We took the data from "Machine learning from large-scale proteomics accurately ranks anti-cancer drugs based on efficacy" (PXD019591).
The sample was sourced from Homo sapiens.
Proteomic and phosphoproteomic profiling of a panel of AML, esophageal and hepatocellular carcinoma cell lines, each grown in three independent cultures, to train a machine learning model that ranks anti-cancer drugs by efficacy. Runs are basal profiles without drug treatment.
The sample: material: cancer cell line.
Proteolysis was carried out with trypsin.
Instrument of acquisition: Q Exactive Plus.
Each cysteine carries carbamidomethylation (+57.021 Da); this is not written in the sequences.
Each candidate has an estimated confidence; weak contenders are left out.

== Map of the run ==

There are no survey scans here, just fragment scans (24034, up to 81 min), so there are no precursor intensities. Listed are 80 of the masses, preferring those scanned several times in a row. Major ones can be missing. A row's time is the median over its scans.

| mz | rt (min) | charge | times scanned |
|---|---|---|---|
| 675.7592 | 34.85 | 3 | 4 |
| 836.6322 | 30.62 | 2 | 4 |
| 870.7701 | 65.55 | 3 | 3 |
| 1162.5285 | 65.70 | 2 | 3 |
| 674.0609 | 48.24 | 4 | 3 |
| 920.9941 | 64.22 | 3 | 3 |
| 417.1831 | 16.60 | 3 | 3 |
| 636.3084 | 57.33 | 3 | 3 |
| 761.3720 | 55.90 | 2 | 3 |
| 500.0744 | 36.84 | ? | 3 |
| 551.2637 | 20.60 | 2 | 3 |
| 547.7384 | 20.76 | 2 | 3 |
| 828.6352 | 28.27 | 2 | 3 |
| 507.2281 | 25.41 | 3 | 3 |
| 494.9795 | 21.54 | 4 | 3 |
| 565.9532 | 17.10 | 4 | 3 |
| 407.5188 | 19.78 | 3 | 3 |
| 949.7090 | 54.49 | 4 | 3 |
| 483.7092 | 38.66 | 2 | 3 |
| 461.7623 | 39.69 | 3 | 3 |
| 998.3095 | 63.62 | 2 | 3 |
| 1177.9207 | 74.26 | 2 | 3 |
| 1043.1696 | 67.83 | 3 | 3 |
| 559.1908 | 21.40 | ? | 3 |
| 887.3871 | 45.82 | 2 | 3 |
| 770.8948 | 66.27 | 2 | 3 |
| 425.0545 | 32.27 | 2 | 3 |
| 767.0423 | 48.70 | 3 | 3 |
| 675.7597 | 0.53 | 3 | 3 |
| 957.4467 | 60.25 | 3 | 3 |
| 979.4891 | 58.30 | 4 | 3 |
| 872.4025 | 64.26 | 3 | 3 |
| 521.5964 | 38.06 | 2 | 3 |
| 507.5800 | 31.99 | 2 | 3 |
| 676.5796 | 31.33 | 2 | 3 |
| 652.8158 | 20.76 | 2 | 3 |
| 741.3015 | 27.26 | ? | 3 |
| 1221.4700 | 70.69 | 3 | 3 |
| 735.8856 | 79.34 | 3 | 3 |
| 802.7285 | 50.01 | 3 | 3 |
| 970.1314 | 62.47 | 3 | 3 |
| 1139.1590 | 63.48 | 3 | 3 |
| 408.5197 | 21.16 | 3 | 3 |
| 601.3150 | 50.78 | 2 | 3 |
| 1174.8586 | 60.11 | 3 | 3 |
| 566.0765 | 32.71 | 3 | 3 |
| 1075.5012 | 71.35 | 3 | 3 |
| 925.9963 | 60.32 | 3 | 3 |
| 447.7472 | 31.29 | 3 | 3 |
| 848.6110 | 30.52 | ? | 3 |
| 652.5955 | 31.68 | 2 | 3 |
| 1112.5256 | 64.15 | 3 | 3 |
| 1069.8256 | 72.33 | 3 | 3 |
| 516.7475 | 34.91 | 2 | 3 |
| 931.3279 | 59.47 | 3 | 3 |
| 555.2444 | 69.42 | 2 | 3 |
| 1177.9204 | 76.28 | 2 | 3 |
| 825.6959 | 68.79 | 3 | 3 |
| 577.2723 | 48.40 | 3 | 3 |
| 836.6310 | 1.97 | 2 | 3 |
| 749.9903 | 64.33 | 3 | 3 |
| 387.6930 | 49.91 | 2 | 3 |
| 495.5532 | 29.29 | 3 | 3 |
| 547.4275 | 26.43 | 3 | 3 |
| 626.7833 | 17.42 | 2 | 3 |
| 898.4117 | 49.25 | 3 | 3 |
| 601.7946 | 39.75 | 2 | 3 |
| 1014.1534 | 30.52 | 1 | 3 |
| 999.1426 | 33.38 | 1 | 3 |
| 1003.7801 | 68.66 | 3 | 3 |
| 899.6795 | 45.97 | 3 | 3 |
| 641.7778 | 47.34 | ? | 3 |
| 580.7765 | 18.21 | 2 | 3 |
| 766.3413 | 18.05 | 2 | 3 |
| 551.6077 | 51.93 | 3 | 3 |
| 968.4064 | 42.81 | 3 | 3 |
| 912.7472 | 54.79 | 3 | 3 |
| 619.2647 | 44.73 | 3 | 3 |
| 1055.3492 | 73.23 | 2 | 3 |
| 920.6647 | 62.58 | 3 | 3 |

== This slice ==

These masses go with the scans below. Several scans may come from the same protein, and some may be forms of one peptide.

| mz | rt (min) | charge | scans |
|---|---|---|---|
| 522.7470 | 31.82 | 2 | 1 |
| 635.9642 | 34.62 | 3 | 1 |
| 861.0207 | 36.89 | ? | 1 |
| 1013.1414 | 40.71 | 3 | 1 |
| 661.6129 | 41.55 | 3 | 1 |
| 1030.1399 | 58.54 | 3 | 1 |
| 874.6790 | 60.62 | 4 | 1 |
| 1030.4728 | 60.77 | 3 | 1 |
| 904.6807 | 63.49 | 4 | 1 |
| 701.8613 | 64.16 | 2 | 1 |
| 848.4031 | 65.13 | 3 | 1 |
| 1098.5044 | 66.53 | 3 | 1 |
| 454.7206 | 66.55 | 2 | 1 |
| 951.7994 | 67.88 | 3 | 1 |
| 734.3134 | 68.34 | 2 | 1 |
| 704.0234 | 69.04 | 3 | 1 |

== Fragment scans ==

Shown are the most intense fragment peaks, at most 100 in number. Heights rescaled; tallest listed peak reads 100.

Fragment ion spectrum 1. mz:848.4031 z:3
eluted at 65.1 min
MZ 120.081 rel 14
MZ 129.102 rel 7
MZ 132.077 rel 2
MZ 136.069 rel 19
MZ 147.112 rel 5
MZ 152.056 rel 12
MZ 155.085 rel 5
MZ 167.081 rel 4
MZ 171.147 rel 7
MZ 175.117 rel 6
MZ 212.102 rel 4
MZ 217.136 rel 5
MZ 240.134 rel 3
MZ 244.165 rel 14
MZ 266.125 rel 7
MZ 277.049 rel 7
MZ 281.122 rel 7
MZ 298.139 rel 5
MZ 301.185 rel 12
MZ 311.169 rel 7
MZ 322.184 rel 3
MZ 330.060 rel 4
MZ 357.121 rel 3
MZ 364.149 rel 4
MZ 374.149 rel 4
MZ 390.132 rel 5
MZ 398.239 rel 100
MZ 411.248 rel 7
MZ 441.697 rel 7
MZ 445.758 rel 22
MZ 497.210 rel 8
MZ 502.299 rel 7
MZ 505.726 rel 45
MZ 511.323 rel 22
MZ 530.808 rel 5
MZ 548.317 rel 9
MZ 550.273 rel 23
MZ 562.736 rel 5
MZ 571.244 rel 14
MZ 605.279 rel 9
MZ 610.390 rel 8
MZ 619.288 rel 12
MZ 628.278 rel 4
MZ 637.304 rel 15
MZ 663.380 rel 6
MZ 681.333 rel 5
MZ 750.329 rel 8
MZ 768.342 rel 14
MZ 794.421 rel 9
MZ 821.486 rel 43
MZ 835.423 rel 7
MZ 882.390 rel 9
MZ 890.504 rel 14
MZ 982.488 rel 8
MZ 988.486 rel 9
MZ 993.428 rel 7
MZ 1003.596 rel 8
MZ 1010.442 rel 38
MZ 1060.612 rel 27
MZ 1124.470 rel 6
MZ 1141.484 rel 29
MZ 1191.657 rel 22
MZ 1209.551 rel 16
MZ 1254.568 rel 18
Peak annotations:
- y4, 398.239
- b9++, 505.726
- y8, 821.486
- b9, 1010.442
- b10, 1141.484
- y11-H3PO4, 1060.612
- b5, 550.273
- y9-H3PO4++, 445.758
- y12-H3PO4, 1191.657
- y5, 511.323
- b11, 1254.568
- b6, 637.304
- y9-H3PO4, 890.504
- y2, 244.165
- b7, 768.342
- b10++, 571.244
- b6-H2O, 619.288
- y3, 301.185
- b8, 882.390
- y9, 988.486
- b9-NH3++, 497.210
- y10-H3PO4, 1003.596
- y6, 610.390
- b7-H2O, 750.329
- b8++, 441.697
- y1-H2O, 129.102
- y8++, 411.248
- internal-PNV, 311.169
- b2, 266.125
- y10-H3PO4++, 502.299
- b10-NH3++, 562.736
- y11-H3PO4++, 530.808
- y1, 147.112
- internal-PN, 212.102
- internal-MNQ, 374.149
Candidate: HQNGLSMNQMLMGLS(+79.97)PNVLPGPK
Posterior probability: 99%
Not ruled out: none close

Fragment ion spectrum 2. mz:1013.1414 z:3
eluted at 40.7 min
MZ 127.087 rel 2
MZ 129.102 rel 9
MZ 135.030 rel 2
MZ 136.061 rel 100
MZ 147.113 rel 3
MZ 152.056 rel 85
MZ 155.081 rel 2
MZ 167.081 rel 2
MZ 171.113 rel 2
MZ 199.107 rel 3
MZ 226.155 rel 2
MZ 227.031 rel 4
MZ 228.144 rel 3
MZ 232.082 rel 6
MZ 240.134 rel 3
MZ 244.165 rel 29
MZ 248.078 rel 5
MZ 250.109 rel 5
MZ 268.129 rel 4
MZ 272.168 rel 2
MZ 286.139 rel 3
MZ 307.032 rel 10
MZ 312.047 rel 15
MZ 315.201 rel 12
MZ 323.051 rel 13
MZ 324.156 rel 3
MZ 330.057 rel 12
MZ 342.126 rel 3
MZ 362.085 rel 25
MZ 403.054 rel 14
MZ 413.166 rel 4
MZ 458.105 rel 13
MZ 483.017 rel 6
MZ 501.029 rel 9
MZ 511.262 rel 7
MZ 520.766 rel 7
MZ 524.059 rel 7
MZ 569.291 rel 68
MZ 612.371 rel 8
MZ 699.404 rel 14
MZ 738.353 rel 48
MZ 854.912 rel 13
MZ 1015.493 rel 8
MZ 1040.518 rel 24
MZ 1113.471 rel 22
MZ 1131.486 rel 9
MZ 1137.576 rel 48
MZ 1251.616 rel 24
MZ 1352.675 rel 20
Peak annotations:
- y11++, 569.291
- y11, 1137.576
- b8-H3PO4, 738.353
- y2, 244.165
- y13, 1251.616
- y10, 1040.518
- b11-H2O, 1113.471
- y14, 1352.675
- y7, 699.404
- y18++, 854.912
- y3, 315.201
- b11, 1131.486
- y1-H2O, 129.102
- y6, 612.371
- y10++, 520.766
- b5, 511.262
- internal-TPS-H2O, 268.129
- y1, 147.113
- internal-PED, 342.126
- internal-PT, 199.107
- b2, 228.144
- internal-TPS, 286.139
- internal-PPE, 324.156
- y2-H2O, 226.155
- internal-GP-CO, 127.087
- internal-GP, 155.081
- internal-VA, 171.113
Candidate: RAGPEGTS(+79.97)PPTPTPSTATGGPPEDSPTVAPK
Posterior probability: 75%
Not ruled out: RAGPEGT(+79.97)SPPTPTPSTATGGPPEDSPTVAPK (confidence 10%)

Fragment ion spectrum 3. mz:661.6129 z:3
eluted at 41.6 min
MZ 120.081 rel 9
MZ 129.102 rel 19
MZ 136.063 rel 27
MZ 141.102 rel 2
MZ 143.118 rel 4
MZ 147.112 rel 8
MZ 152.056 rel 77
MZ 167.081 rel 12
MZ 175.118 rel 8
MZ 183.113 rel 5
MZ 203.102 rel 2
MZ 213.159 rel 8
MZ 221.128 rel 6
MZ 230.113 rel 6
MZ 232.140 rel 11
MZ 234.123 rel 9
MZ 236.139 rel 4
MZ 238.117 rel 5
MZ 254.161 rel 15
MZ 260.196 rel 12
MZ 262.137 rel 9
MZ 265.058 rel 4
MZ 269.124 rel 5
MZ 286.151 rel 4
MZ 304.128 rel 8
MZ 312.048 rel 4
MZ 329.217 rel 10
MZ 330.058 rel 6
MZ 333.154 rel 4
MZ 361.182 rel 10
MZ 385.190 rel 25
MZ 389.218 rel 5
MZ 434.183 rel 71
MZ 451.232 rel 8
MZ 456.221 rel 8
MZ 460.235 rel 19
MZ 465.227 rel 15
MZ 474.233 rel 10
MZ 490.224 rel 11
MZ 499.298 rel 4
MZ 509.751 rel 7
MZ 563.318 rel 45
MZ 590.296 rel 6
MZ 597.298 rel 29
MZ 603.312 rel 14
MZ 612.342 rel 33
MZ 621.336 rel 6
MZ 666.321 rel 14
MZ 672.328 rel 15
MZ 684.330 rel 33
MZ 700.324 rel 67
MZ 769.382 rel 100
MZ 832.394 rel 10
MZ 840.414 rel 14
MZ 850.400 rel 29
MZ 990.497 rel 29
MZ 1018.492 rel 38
Peak annotations:
- y7-H3PO4, 769.382
- y7++, 434.183
- b10-H3PO4, 1018.492
- b6, 684.330
- b5, 597.298
- b8-H3PO4, 850.400
- y7-H3PO4++, 385.190
- y6-H3PO4, 672.328
- b6-H2O, 666.321
- y8-H3PO4, 840.414
- y5, 603.312
- y4, 490.224
- y2, 232.140
- b9-H3PO4++, 474.233
- y3, 361.182
- y1, 175.118
- b10-H3PO4++, 509.751
- b2-NH3, 269.124
- internal-PS(+79.97), 265.058
- b2, 286.151
Candidate: ERVPDSPS(+79.97)PAPS(+79.97)LEEGR
Posterior probability: 95%
Not ruled out: none close

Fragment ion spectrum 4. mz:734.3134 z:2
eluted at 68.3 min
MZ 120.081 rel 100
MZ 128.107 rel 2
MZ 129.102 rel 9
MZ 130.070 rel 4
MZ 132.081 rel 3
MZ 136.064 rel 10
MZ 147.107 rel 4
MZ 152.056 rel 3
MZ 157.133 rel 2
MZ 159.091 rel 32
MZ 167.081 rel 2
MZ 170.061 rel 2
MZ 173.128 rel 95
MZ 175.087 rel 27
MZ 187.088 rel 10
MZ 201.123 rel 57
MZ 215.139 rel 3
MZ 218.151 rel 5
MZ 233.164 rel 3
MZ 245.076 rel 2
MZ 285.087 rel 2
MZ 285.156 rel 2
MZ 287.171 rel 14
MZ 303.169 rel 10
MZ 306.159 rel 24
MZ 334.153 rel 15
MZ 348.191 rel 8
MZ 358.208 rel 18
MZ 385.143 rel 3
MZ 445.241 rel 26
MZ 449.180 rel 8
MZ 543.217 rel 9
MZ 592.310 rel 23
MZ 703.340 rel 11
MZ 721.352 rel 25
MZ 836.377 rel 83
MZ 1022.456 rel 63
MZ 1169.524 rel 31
Peak annotations:
- imm F, 120.081
- a2, 173.128
- y8-H3PO4, 836.377
- y9-H3PO4, 1022.456
- b2, 201.123
- imm W, 159.091
- y10-H3PO4, 1169.524
- y5-H3PO4, 445.241
- y7-H3PO4, 721.352
- internal-FW-CO, 306.159
- y6-H3PO4, 592.310
- y4-H3PO4, 358.208
- internal-FW, 334.153
- y3-H3PO4, 287.171
- y1-H2O, 129.102
- y5, 543.217
- b3, 348.191
- internal-FWD, 449.180
- y2, 218.151
- y3, 385.143
- internal-DE, 245.076
Candidate: SLFWDEFSAS(+79.97)AK
Posterior probability: 99%
Not ruled out: none close

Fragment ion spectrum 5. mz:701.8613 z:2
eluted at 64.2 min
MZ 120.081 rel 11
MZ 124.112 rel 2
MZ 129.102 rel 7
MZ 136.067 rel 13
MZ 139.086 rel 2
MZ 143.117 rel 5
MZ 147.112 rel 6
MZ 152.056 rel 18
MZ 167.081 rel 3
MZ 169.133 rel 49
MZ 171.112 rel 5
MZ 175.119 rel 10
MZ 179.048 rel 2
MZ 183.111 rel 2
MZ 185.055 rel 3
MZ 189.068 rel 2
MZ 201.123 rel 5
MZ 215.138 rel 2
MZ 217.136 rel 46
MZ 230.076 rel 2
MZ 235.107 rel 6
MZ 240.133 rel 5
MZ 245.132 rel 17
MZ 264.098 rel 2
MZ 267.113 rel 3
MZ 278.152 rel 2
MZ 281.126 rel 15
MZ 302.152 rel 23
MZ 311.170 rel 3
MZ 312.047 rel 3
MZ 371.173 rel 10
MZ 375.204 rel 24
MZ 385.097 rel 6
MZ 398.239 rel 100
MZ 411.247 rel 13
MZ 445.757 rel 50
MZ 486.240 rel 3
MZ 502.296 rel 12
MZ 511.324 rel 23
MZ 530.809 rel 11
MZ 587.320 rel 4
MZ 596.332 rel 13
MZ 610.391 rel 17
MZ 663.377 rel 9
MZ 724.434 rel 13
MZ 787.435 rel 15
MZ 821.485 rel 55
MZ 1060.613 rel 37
Relative to scan 1, the neutral mass is about 1140.48 Da lighter. The peaks in common include scan 1's y1, y4, y5, y6, y8 and y8++.
Peak annotations:
- y4, 398.239
- y8, 821.485
- y9-H3PO4++, 445.757
- a2, 217.136
- y11-H3PO4, 1060.613
- y5, 511.324
- b3, 302.152
- b2, 245.132
- y6, 610.391
- y8++, 411.247
- y7, 724.434
- y12-H3PO4++, 596.332
- y10-H3PO4++, 502.296
- y11-H3PO4++, 530.809
- y1-H2O, 129.102
- y1, 147.112
- internal-GL-CO, 143.117
- internal-GL, 171.112
- internal-PNV, 311.170
- internal-MG, 189.068
Candidate: LMGLS(+79.97)PNVLPGPK
Posterior probability: 99%
Not ruled out: none close

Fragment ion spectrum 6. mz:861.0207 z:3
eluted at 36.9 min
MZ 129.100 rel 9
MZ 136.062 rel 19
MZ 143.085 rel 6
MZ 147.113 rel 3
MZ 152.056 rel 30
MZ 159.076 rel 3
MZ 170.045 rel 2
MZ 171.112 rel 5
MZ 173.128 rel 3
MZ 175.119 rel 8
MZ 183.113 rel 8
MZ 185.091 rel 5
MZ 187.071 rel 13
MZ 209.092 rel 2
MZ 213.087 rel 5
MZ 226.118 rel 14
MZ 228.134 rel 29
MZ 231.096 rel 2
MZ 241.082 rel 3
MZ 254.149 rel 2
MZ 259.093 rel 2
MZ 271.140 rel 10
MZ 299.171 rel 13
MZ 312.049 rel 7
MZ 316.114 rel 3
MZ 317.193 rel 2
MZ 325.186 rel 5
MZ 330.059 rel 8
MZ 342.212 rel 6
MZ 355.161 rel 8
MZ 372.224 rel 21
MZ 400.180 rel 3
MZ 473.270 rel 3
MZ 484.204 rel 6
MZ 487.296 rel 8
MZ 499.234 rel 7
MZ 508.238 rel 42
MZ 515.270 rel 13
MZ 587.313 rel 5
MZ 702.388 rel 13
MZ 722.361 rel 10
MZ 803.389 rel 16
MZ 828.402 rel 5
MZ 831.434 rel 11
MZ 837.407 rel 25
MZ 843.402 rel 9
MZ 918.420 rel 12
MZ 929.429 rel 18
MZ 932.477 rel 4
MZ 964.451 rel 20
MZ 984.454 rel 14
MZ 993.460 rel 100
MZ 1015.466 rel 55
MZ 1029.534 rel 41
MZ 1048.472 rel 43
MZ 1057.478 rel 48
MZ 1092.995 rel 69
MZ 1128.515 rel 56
Peak annotations:
- y9, 1015.466
- y9++, 508.238
- y4-H2O++, 228.134
- y3, 372.224
- y7, 803.389
- y8, 918.420
- y1-H2O, 129.100
- internal-PQE, 355.161
- b2-H3PO4, 183.113
- y9-H2O++, 499.234
- internal-PQEE, 484.204
- y5, 587.313
- y4, 473.270
- y1, 147.113
- internal-EAD, 316.114
Candidate: VT(+79.97)PQEEADSDVGEEPDSENTPQK
Posterior probability: 70%
Not ruled out: VTPQEEADS(+79.97)DVGEEPDSENTPQK (confidence 15%)

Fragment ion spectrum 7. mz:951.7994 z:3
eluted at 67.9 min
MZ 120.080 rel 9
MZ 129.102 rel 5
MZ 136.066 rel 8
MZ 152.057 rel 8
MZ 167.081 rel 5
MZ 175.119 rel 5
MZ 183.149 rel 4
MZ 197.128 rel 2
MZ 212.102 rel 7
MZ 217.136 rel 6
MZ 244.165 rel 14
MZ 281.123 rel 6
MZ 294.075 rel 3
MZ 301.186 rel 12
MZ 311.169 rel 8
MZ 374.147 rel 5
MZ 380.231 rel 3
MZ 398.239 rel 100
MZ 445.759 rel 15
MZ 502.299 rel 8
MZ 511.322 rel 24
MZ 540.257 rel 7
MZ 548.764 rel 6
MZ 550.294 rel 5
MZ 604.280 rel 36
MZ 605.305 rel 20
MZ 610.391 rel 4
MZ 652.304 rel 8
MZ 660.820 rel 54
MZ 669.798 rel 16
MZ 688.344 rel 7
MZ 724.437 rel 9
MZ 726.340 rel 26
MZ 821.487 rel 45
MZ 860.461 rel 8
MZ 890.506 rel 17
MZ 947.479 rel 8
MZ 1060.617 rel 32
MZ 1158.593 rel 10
Against scan 1, the neutral mass is about 310.19 Da heavier. Shared peaks include scan 1's y2, y3, y4, y5, y6 and y8. Moved by the same mass, divided by the ion's charge: that scan's b5 to 860.461 (b8 here), b9++ to 660.820 (b12++ here), b10++ to 726.340 (b13++ here).
Peak annotations:
- y4, 398.239
- b12++, 660.820
- y8, 821.487
- y11-H3PO4, 1060.617
- b13++, 726.340
- y5, 511.322
- y9-H3PO4, 890.506
- y9-H3PO4++, 445.759
- y2, 244.165
- y3, 301.186
- y11, 1158.593
- y7, 724.437
- internal-PNV, 311.169
- y10-H3PO4++, 502.299
- b8, 860.461
- b12-NH3++, 652.304
- internal-PN, 212.102
- y1-H2O, 129.102
- internal-MNQ, 374.147
- a2, 183.149
- y6, 610.391
- y4-H2O, 380.231
- internal-PV, 197.128
Candidate: IPVHQN(+0.98)GLSMNQMLMGLS(+79.97)PNVLPGPK
Posterior probability: 85%
Not ruled out: none close

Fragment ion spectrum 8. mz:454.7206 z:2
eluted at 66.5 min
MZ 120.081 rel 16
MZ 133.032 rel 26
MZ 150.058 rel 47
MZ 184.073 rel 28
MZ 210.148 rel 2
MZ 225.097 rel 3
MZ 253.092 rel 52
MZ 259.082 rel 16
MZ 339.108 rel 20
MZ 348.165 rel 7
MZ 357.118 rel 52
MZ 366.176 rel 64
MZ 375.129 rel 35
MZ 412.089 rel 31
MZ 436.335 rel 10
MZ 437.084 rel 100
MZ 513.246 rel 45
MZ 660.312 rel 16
Peak annotations:
- b3, 366.176
- b2, 253.092
- y1, 150.058
- b4, 513.246
- imm F, 120.081
- b5, 660.312
- b3-H2O, 348.165
- a2, 225.097
Candidate: DHLFFVM
Posterior probability: 99%
Not ruled out: none close

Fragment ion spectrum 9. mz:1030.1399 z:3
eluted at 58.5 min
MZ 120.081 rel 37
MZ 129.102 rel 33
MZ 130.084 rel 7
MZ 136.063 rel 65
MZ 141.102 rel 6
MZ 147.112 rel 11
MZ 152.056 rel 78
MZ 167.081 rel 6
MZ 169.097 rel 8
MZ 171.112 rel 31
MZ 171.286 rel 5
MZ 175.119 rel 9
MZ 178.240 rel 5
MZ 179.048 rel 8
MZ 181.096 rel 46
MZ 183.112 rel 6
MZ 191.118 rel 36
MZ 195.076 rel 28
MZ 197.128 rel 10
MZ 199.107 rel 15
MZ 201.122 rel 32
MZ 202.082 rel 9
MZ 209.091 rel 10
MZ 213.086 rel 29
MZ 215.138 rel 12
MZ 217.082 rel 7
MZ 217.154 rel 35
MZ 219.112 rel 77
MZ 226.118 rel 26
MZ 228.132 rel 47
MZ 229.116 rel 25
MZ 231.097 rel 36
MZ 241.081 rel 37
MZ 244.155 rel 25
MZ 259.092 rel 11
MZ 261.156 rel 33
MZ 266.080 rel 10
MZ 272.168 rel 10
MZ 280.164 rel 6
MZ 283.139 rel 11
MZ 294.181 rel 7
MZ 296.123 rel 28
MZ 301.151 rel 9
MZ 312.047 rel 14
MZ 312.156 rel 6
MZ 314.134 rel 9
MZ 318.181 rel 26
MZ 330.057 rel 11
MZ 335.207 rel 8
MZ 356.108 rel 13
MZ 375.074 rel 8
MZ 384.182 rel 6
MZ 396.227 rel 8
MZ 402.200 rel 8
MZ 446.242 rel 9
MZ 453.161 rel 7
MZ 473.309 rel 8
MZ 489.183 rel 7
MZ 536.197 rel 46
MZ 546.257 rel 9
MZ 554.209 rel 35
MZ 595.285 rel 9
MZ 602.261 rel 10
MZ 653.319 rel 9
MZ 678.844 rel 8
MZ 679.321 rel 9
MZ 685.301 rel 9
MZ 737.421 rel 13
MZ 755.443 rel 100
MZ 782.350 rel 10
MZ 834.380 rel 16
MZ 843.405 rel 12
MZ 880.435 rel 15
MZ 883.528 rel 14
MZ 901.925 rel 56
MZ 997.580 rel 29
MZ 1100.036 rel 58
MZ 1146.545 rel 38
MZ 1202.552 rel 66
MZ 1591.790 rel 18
Peak annotations:
- y7, 755.443
- y21++, 1202.552
- y16++, 901.925
- b2-H2O, 241.081
- a2, 231.097
- b5-H2O, 554.209
- y1-H2O, 129.102
- y2, 261.156
- y9, 997.580
- internal-DPT-H2O, 296.123
- y8, 883.528
- b3-H2O, 356.108
- b2, 259.092
- y1, 147.112
- internal-PGQ, 283.139
- internal-DPT, 314.134
- b6, 685.301
- internal-SVN, 301.151
- y4, 473.309
- b4-H2O, 453.161
- internal-TEEE, 489.183
- y1-NH3, 130.084
Candidate: EEDPTLTEEEISAMY(+79.97)SSVNKPGQLVNK
Posterior probability: 75%
Not ruled out: EEDPTLTEEEISAMYS(+79.97)SVNKPGQLVNK (confidence 5%)

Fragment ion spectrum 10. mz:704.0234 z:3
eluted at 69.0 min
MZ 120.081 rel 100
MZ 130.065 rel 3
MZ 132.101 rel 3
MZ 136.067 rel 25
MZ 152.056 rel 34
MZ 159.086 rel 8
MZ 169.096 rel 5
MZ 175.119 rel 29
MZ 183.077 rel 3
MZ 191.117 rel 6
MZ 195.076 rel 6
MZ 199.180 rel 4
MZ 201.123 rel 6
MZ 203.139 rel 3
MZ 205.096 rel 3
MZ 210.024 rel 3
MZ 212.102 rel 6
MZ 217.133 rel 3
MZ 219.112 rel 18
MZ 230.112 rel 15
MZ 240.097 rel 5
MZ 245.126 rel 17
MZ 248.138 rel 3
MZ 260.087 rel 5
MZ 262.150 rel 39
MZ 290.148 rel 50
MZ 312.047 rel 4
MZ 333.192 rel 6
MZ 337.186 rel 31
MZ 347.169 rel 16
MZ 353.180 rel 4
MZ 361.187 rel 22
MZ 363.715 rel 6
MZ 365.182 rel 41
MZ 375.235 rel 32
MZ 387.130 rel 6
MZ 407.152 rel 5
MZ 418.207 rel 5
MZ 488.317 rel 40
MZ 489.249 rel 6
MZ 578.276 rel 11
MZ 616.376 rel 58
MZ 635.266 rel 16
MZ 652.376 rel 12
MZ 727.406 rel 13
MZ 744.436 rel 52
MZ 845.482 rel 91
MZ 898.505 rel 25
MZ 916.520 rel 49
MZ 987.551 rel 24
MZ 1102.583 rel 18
Peak annotations:
- imm F, 120.081
- y7, 845.482
- y5, 616.376
- y6, 744.436
- b3, 290.148
- y8, 916.520
- y4, 488.317
- y2, 262.150
- y3, 375.235
- y1, 175.119
- y8-H2O, 898.505
- y9, 987.551
- b4, 361.187
- internal-AF, 219.112
- y10, 1102.583
- y2-NH3, 245.126
- internal-FAQ, 347.169
- internal-TQ, 230.112
- y6-NH3, 727.406
- internal-LS, 201.123
- y6-H2O++, 363.715
- a4, 333.192
- internal-AF-CO, 191.117
- b5, 489.249
- internal-TQ-H2O, 212.102
- internal-FGSD, 407.152
- internal-GSD, 260.087
- internal-AFAQ, 418.207
- internal-FG, 205.096
Candidate: AAFAQFGSDLDAATQQLLSR
Posterior probability: 99%
Not ruled out: none close

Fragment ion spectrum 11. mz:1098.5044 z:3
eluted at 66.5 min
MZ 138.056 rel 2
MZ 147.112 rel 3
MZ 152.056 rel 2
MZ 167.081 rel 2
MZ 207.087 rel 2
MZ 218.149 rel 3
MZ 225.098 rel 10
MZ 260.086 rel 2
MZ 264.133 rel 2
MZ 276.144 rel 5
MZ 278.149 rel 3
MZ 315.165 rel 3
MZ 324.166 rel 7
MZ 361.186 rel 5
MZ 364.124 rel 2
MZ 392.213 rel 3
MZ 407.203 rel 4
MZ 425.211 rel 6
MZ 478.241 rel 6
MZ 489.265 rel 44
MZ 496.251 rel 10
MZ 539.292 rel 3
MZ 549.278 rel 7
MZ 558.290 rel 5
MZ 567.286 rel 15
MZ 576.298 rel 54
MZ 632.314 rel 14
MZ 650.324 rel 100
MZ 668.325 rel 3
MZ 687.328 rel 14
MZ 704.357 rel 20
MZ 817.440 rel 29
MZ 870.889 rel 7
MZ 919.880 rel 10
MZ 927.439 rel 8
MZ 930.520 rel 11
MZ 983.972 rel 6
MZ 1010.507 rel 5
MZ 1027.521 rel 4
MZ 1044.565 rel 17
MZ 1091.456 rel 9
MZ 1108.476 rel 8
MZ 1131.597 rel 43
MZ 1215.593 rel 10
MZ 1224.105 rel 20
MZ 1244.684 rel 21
Peak annotations:
- b7-H3PO4, 650.324
- y6, 576.298
- y5, 489.265
- y11, 1131.597
- y8, 817.440
- y12, 1244.684
- y7, 704.357
- y10, 1044.565
- b6, 567.286
- y7-NH3, 687.328
- y9, 930.520
- b2, 225.098
- b5, 496.251
- b19-H3PO4++, 919.880
- b11-H3PO4, 1108.476
- b3, 324.166
- b6-H2O, 549.278
- b5-H2O, 478.241
- b4, 425.211
- y6-H2O, 558.290
- b4-H2O, 407.203
- y1, 147.112
- internal-LSN, 315.165
- a6, 539.292
- y4, 392.213
- y2, 218.149
- internal-SGD, 260.086
- b2-H2O, 207.087
Candidate: HSVTAAT(+79.97)PPPS(+79.97)PTSGESGDLLSNLLQSPSSAK
Posterior probability: 60%
Not ruled out: HSVTAATPPPS(+79.97)PTSGES(+79.97)GDLLSNLLQSPSSAK (confidence 10%); HSVTAAT(+79.97)PPPSPTSGES(+79.97)GDLLSNLLQSPSSAK (confidence 10%); HSVTAATPPPS(+79.97)PTS(+79.97)GESGDLLSNLLQSPSSAK (confidence 5%)

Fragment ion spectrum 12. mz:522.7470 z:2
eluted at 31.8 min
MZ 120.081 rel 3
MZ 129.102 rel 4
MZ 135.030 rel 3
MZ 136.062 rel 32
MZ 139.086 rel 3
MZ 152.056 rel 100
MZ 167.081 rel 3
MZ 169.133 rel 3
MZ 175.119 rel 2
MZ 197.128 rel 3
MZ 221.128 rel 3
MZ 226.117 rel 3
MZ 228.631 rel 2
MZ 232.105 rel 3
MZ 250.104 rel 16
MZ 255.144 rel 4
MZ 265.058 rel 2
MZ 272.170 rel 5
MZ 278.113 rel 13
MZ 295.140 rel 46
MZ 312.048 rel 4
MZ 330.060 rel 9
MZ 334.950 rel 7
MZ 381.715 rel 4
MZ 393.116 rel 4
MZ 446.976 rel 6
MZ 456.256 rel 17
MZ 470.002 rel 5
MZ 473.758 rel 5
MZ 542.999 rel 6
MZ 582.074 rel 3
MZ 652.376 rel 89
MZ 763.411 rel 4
Peak annotations:
- y6, 652.376
- b3-H3PO4, 295.140
- y4, 456.256
- precursor-H3PO4++, 473.758
- y2, 272.170
- y2-NH3, 255.144
- b3, 393.116
- y7-H2O++, 381.715
- y7-NH3, 763.411
- b2-H3PO4, 167.081
- internal-PQ, 226.117
- internal-PV-CO, 169.133
- internal-PV, 197.128
- y1, 175.119
- b2, 265.058
- y4++, 228.631
Candidate: S(+79.97)PQPVPSPR
Posterior probability: 99%
Not ruled out: none close

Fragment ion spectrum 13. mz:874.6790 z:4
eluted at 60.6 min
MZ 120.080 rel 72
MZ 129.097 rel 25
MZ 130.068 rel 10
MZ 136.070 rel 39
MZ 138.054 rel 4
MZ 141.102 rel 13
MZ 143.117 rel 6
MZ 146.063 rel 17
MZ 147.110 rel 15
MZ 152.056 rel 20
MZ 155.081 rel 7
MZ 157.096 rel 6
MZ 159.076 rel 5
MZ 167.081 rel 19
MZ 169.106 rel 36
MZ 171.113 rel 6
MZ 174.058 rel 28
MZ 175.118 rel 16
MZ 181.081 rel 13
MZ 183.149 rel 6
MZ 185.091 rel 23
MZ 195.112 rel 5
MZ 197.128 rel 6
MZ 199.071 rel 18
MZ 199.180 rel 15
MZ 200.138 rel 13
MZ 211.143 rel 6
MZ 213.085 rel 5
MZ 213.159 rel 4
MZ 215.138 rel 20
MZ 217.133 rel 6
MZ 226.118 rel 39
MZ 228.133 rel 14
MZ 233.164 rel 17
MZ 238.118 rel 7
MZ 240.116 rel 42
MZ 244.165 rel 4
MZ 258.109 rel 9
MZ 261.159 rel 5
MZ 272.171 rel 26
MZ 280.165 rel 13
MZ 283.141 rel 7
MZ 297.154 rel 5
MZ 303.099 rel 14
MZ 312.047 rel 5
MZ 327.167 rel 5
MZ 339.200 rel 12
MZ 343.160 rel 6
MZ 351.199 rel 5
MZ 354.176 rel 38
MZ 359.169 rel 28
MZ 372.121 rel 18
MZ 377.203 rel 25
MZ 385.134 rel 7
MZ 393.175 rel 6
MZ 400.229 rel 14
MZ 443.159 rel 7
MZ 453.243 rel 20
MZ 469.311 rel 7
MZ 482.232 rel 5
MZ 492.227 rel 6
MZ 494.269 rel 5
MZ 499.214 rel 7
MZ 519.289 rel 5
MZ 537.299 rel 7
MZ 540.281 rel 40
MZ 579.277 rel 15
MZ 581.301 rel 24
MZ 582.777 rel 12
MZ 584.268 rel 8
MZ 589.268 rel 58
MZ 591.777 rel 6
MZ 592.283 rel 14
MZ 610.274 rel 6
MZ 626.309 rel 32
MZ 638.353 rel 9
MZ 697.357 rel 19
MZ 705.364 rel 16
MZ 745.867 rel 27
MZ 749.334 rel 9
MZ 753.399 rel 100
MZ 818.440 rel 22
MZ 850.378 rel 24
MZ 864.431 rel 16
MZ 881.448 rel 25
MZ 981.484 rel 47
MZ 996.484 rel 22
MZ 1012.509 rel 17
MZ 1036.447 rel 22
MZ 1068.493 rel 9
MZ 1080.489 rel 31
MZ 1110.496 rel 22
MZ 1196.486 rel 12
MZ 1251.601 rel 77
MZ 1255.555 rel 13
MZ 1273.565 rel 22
Peak annotations:
- y6, 753.399
- y11, 1251.601
- internal-PQQ, 354.176
- y11++, 626.309
- y14++, 745.867
- y2, 272.171
- y7, 881.448
- y6++, 377.203
- internal-PQQVQ, 581.301
- a2, 185.091
- y8, 996.484
- internal-PQQV, 453.243
- y1, 175.118
- y7-NH3, 864.431
- y3, 400.229
- internal-QLP, 339.200
- internal-PPTTQL, 638.353
- internal-PSADQ, 499.214
- internal-PSLPAA, 537.299
- b4-H3PO4, 393.175
- internal-QPQQ, 482.232
- internal-AAPS, 327.167
- b2, 213.085
Candidate: (-17.03)-QTPT(+79.97)PPTTQLPQQVQPSLPAAPSADQPQQQPR
Posterior probability: 65%
Not ruled out: (-17.03)-QT(+79.97)PTPPTTQLPQQVQPSLPAAPSADQPQQQPR (confidence 10%); (-17.03)-QTPTPPTT(+79.97)QLPQQVQPSLPAAPSADQPQQQPR (confidence 5%)

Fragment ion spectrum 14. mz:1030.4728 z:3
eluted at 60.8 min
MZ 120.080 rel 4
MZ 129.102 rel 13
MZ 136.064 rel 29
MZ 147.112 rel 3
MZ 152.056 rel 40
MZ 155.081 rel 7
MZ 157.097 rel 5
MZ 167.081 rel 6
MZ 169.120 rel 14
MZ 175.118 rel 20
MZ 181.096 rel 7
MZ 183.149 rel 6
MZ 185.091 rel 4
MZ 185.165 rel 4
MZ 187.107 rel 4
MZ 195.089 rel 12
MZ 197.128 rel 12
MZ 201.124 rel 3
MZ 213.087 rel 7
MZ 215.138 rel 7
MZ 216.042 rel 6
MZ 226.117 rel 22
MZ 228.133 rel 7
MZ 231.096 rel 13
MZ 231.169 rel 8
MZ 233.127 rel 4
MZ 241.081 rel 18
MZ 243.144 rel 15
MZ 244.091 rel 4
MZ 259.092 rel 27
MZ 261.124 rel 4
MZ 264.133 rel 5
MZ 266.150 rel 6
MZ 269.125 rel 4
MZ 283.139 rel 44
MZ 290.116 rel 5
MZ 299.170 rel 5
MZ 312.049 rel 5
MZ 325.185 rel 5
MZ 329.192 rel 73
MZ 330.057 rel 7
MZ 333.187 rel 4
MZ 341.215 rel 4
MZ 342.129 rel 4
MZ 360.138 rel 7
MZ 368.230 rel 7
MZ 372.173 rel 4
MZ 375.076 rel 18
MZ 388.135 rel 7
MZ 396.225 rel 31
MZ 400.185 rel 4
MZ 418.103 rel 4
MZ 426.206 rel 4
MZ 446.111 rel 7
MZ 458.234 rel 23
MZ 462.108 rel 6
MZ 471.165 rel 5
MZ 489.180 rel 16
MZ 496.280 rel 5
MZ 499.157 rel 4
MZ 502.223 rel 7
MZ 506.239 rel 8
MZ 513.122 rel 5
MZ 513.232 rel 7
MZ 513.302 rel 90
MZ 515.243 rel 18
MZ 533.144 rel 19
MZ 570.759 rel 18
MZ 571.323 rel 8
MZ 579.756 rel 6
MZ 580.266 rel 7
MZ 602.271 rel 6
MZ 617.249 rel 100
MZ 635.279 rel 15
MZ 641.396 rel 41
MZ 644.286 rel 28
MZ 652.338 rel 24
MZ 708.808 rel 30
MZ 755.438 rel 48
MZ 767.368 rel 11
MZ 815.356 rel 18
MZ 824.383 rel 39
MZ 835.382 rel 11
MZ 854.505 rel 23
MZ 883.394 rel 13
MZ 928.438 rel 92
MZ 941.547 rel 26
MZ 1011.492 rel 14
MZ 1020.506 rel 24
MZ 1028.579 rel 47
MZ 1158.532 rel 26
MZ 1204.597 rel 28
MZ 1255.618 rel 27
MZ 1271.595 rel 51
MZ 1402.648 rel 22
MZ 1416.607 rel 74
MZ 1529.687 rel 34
Peak annotations:
- b5, 617.249
- b8, 928.438
- y5, 513.302
- b12, 1416.607
- y11, 1271.595
- y7, 755.438
- y10, 1028.579
- internal-PGQ, 283.139
- y6, 641.396
- b13, 1529.687
- internal-PGQL, 396.225
- b12++, 708.808
- b11++, 644.286
- internal-EE, 259.092
- y9, 941.547
- b10, 1158.532
- y8, 854.505
- y12, 1402.648
- internal-SAMY(+79.97), 533.144
- internal-EE-H2O, 241.081
- b9++, 515.243
- b7, 815.356
- b10-H2O++, 570.759
- internal-MY(+79.97), 375.076
- internal-TEEE, 489.180
- b11-H2O++, 635.279
- internal-NK, 243.144
- internal-TE, 231.096
- internal-TL-H2O, 197.128
- b15-H2O++, 835.382
- y2, 231.169
- b9-H2O++, 506.239
- internal-TL, 215.138
- internal-TEE, 360.138
- internal-EEE, 388.135
- b4, 502.223
- internal-DP, 213.087
- internal-AMY(+79.97), 446.111
- internal-PG, 155.081
- imm Y(ph), 216.042
- internal-MY(+79.97)S, 462.108
- internal-SAM, 290.116
- internal-GQL, 299.170
- y5-NH3, 496.280
- internal-EDP, 342.129
- internal-DP-CO, 185.091
- internal-EEI, 372.173
- internal-Y(+79.97)SS, 418.103
- y3-H2O, 341.215
- internal-SV, 187.107
- internal-IS, 201.124
Candidate: SREEDPTLTEEEISAMY(+79.97)SSVNKPGQLV
Posterior probability: 95%
Not ruled out: none close

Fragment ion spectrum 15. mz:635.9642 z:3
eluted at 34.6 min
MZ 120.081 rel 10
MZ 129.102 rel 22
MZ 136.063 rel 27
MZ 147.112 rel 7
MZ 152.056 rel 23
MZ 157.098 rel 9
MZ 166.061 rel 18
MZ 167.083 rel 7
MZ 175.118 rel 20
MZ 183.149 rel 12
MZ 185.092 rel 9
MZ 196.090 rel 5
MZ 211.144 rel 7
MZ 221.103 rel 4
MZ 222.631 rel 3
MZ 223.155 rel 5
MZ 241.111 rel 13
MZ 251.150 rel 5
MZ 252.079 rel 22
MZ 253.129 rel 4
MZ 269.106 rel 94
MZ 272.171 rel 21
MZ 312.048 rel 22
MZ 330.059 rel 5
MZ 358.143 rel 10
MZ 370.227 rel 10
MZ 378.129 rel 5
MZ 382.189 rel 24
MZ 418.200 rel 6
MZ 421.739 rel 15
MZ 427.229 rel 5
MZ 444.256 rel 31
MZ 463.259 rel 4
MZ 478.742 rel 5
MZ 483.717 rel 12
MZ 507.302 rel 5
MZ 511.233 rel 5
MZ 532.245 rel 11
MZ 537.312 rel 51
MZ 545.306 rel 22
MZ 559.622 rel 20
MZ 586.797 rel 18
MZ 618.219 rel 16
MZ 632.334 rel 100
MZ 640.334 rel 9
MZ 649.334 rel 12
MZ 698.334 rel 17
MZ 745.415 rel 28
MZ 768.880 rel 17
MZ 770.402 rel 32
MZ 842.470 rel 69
Peak annotations:
- y6, 632.334
- b2, 269.106
- y8, 842.470
- y14-H3PO4++, 770.402
- y4, 444.256
- y7, 745.415
- b3, 382.189
- y5, 545.306
- y1, 175.118
- y12++, 698.334
- y8++, 421.739
- a2, 241.111
- b8-H3PO4++, 483.717
- internal-PL-CO, 183.149
- y12-H3PO4++, 649.334
- b9-H3PO4++, 532.245
- internal-PL, 211.144
- y4-NH3, 427.229
- internal-HI, 251.150
- internal-HI-CO, 223.155
- b4, 511.233
- y9-H3PO4++, 463.259
- y4++, 222.631
Candidate: MHIEKDET(+79.97)PLSTPTAR
Posterior probability: 99%
Not ruled out: none close

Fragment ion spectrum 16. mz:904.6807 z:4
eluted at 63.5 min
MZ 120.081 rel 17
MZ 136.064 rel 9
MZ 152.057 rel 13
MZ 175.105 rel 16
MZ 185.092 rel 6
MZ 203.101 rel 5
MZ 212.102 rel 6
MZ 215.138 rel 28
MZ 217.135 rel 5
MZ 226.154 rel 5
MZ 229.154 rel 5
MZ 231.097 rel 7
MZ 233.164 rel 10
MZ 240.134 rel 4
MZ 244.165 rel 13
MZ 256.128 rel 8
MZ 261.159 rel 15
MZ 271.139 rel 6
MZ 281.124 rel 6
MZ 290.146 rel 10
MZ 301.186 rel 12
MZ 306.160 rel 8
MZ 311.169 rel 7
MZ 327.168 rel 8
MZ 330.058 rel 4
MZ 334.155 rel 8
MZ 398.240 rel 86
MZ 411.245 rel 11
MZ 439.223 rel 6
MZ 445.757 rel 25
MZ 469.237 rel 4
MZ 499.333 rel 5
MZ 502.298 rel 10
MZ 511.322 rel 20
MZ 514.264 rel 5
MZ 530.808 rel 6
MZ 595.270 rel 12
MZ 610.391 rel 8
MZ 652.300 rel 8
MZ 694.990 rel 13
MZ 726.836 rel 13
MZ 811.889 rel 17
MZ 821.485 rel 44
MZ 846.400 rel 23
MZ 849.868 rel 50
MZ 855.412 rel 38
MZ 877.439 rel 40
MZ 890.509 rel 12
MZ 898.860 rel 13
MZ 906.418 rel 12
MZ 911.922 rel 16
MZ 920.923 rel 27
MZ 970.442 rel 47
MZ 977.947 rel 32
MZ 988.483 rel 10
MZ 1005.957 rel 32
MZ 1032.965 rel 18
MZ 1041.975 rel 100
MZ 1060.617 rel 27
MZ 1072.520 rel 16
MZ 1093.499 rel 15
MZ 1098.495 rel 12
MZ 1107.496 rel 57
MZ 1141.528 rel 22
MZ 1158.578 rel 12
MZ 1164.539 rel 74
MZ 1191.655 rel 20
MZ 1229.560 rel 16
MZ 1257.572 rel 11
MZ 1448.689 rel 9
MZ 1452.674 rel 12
Relative to scan 7, this peptide measures about 762.32 Da heavier. Shared peaks include that scan's y2, y3, y4, y5, y6, y8 and y11. Shifted by that mass, divided by the ion's charge: that scan's b12++ to 1041.975 (b19++ here), b13++ to 1107.496 (b20++ here).
Peak annotations:
- b19++, 1041.975
- y4, 398.240
- b20++, 1107.496
- y8, 821.485
- b16++, 855.412
- b18++, 977.947
- b17++, 920.923
- y11-H3PO4, 1060.617
- y9-H3PO4++, 445.757
- b16-H2O++, 846.400
- y12-H3PO4, 1191.655
- y5, 511.322
- b19-H2O++, 1032.965
- b15++, 811.889
- b17-H2O++, 911.922
- b10, 1072.520
- b22++, 1229.560
- b13++, 726.836
- y2, 244.165
- b19+++, 694.990
- y11, 1158.578
- b20-H2O++, 1098.495
- b13, 1452.674
- y3, 301.186
- y9-H3PO4, 890.509
- y8++, 411.245
- y9, 988.483
- y10-H3PO4++, 502.298
- b18+++, 652.300
- y6, 610.391
- internal-PNV, 311.169
- b2, 231.097
- internal-PN, 212.102
- y11-H3PO4++, 530.808
- y2-H2O, 226.154
- a2, 203.101
Candidate: TESSSDRIPVHQN(+0.98)GLSMNQMLMGLS(+79.97)PNVLPGPK
Posterior probability: 85%
Not ruled out: none close

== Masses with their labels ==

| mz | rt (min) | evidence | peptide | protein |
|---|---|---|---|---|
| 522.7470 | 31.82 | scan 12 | S(+79.97)PQPVPSPR | EP300 |
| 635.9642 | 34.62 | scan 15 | MHIEKDET(+79.97)PLSTPTAR | DACH1 |
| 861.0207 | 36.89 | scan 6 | VT(+79.97)PQEEADSDVGEEPDSENTPQK (site uncertain) | FGD3 |
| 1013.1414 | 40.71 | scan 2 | RAGPEGTS(+79.97)PPTPTPSTATGGPPEDSPTVAPK (site uncertain) | KMT2B |
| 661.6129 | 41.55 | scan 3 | ERVPDSPS(+79.97)PAPS(+79.97)LEEGR | DACH1 |
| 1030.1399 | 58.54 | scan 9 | EEDPTLTEEEISAMY(+79.97)SSVNKPGQLVNK (site uncertain) | PAG1 |
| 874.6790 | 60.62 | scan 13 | (-17.03)-QTPT(+79.97)PPTTQLPQQVQPSLPAAPSADQPQQQPR (site uncertain) | EP300 |
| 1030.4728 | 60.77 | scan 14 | SREEDPTLTEEEISAMY(+79.97)SSVNKPGQLV | PAG1 |
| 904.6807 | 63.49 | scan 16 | TESSSDRIPVHQN(+0.98)GLSMNQMLMGLS(+79.97)PNVLPGPK | DACH1 |
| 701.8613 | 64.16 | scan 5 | LMGLS(+79.97)PNVLPGPK | DACH1 |
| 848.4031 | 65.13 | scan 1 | HQNGLSMNQMLMGLS(+79.97)PNVLPGPK | DACH1 |
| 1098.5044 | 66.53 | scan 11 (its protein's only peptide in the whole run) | HSVTAAT(+79.97)PPPS(+79.97)PTSGESGDLLSNLLQSPSSAK (site uncertain) | XPO6 (rests on one peptide) |
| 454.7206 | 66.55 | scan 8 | DHLFFVM | PRKCD |
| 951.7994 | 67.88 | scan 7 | IPVHQN(+0.98)GLSMNQMLMGLS(+79.97)PNVLPGPK | DACH1 |
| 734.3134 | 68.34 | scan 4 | SLFWDEFSAS(+79.97)AK | ATG2B |
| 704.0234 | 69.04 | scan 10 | AAFAQFGSDLDAATQQLLSR | ATP5F1A |

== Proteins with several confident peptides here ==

- Scans 1, 3, 5, 7, 15 and 16: 6 peptides of Dachshund homolog 1 (DACH1, Q9UI36). These scans cover residues 486-502, 523-555 and 571-586 of its 758 residues.
- Scans 9 and 14: 2 peptides of Phosphoprotein associated with glycosphingolipid-enriched microdomains 1 (PAG1, Q9NWQ8). These scans cover residues 301-329 of its 432 residues.
- Scans 12 and 13: 2 peptides of Histone acetyltransferase p300 (EP300, Q09472). These scans cover residues 884-915 and 2309-2317 of its 2414 residues.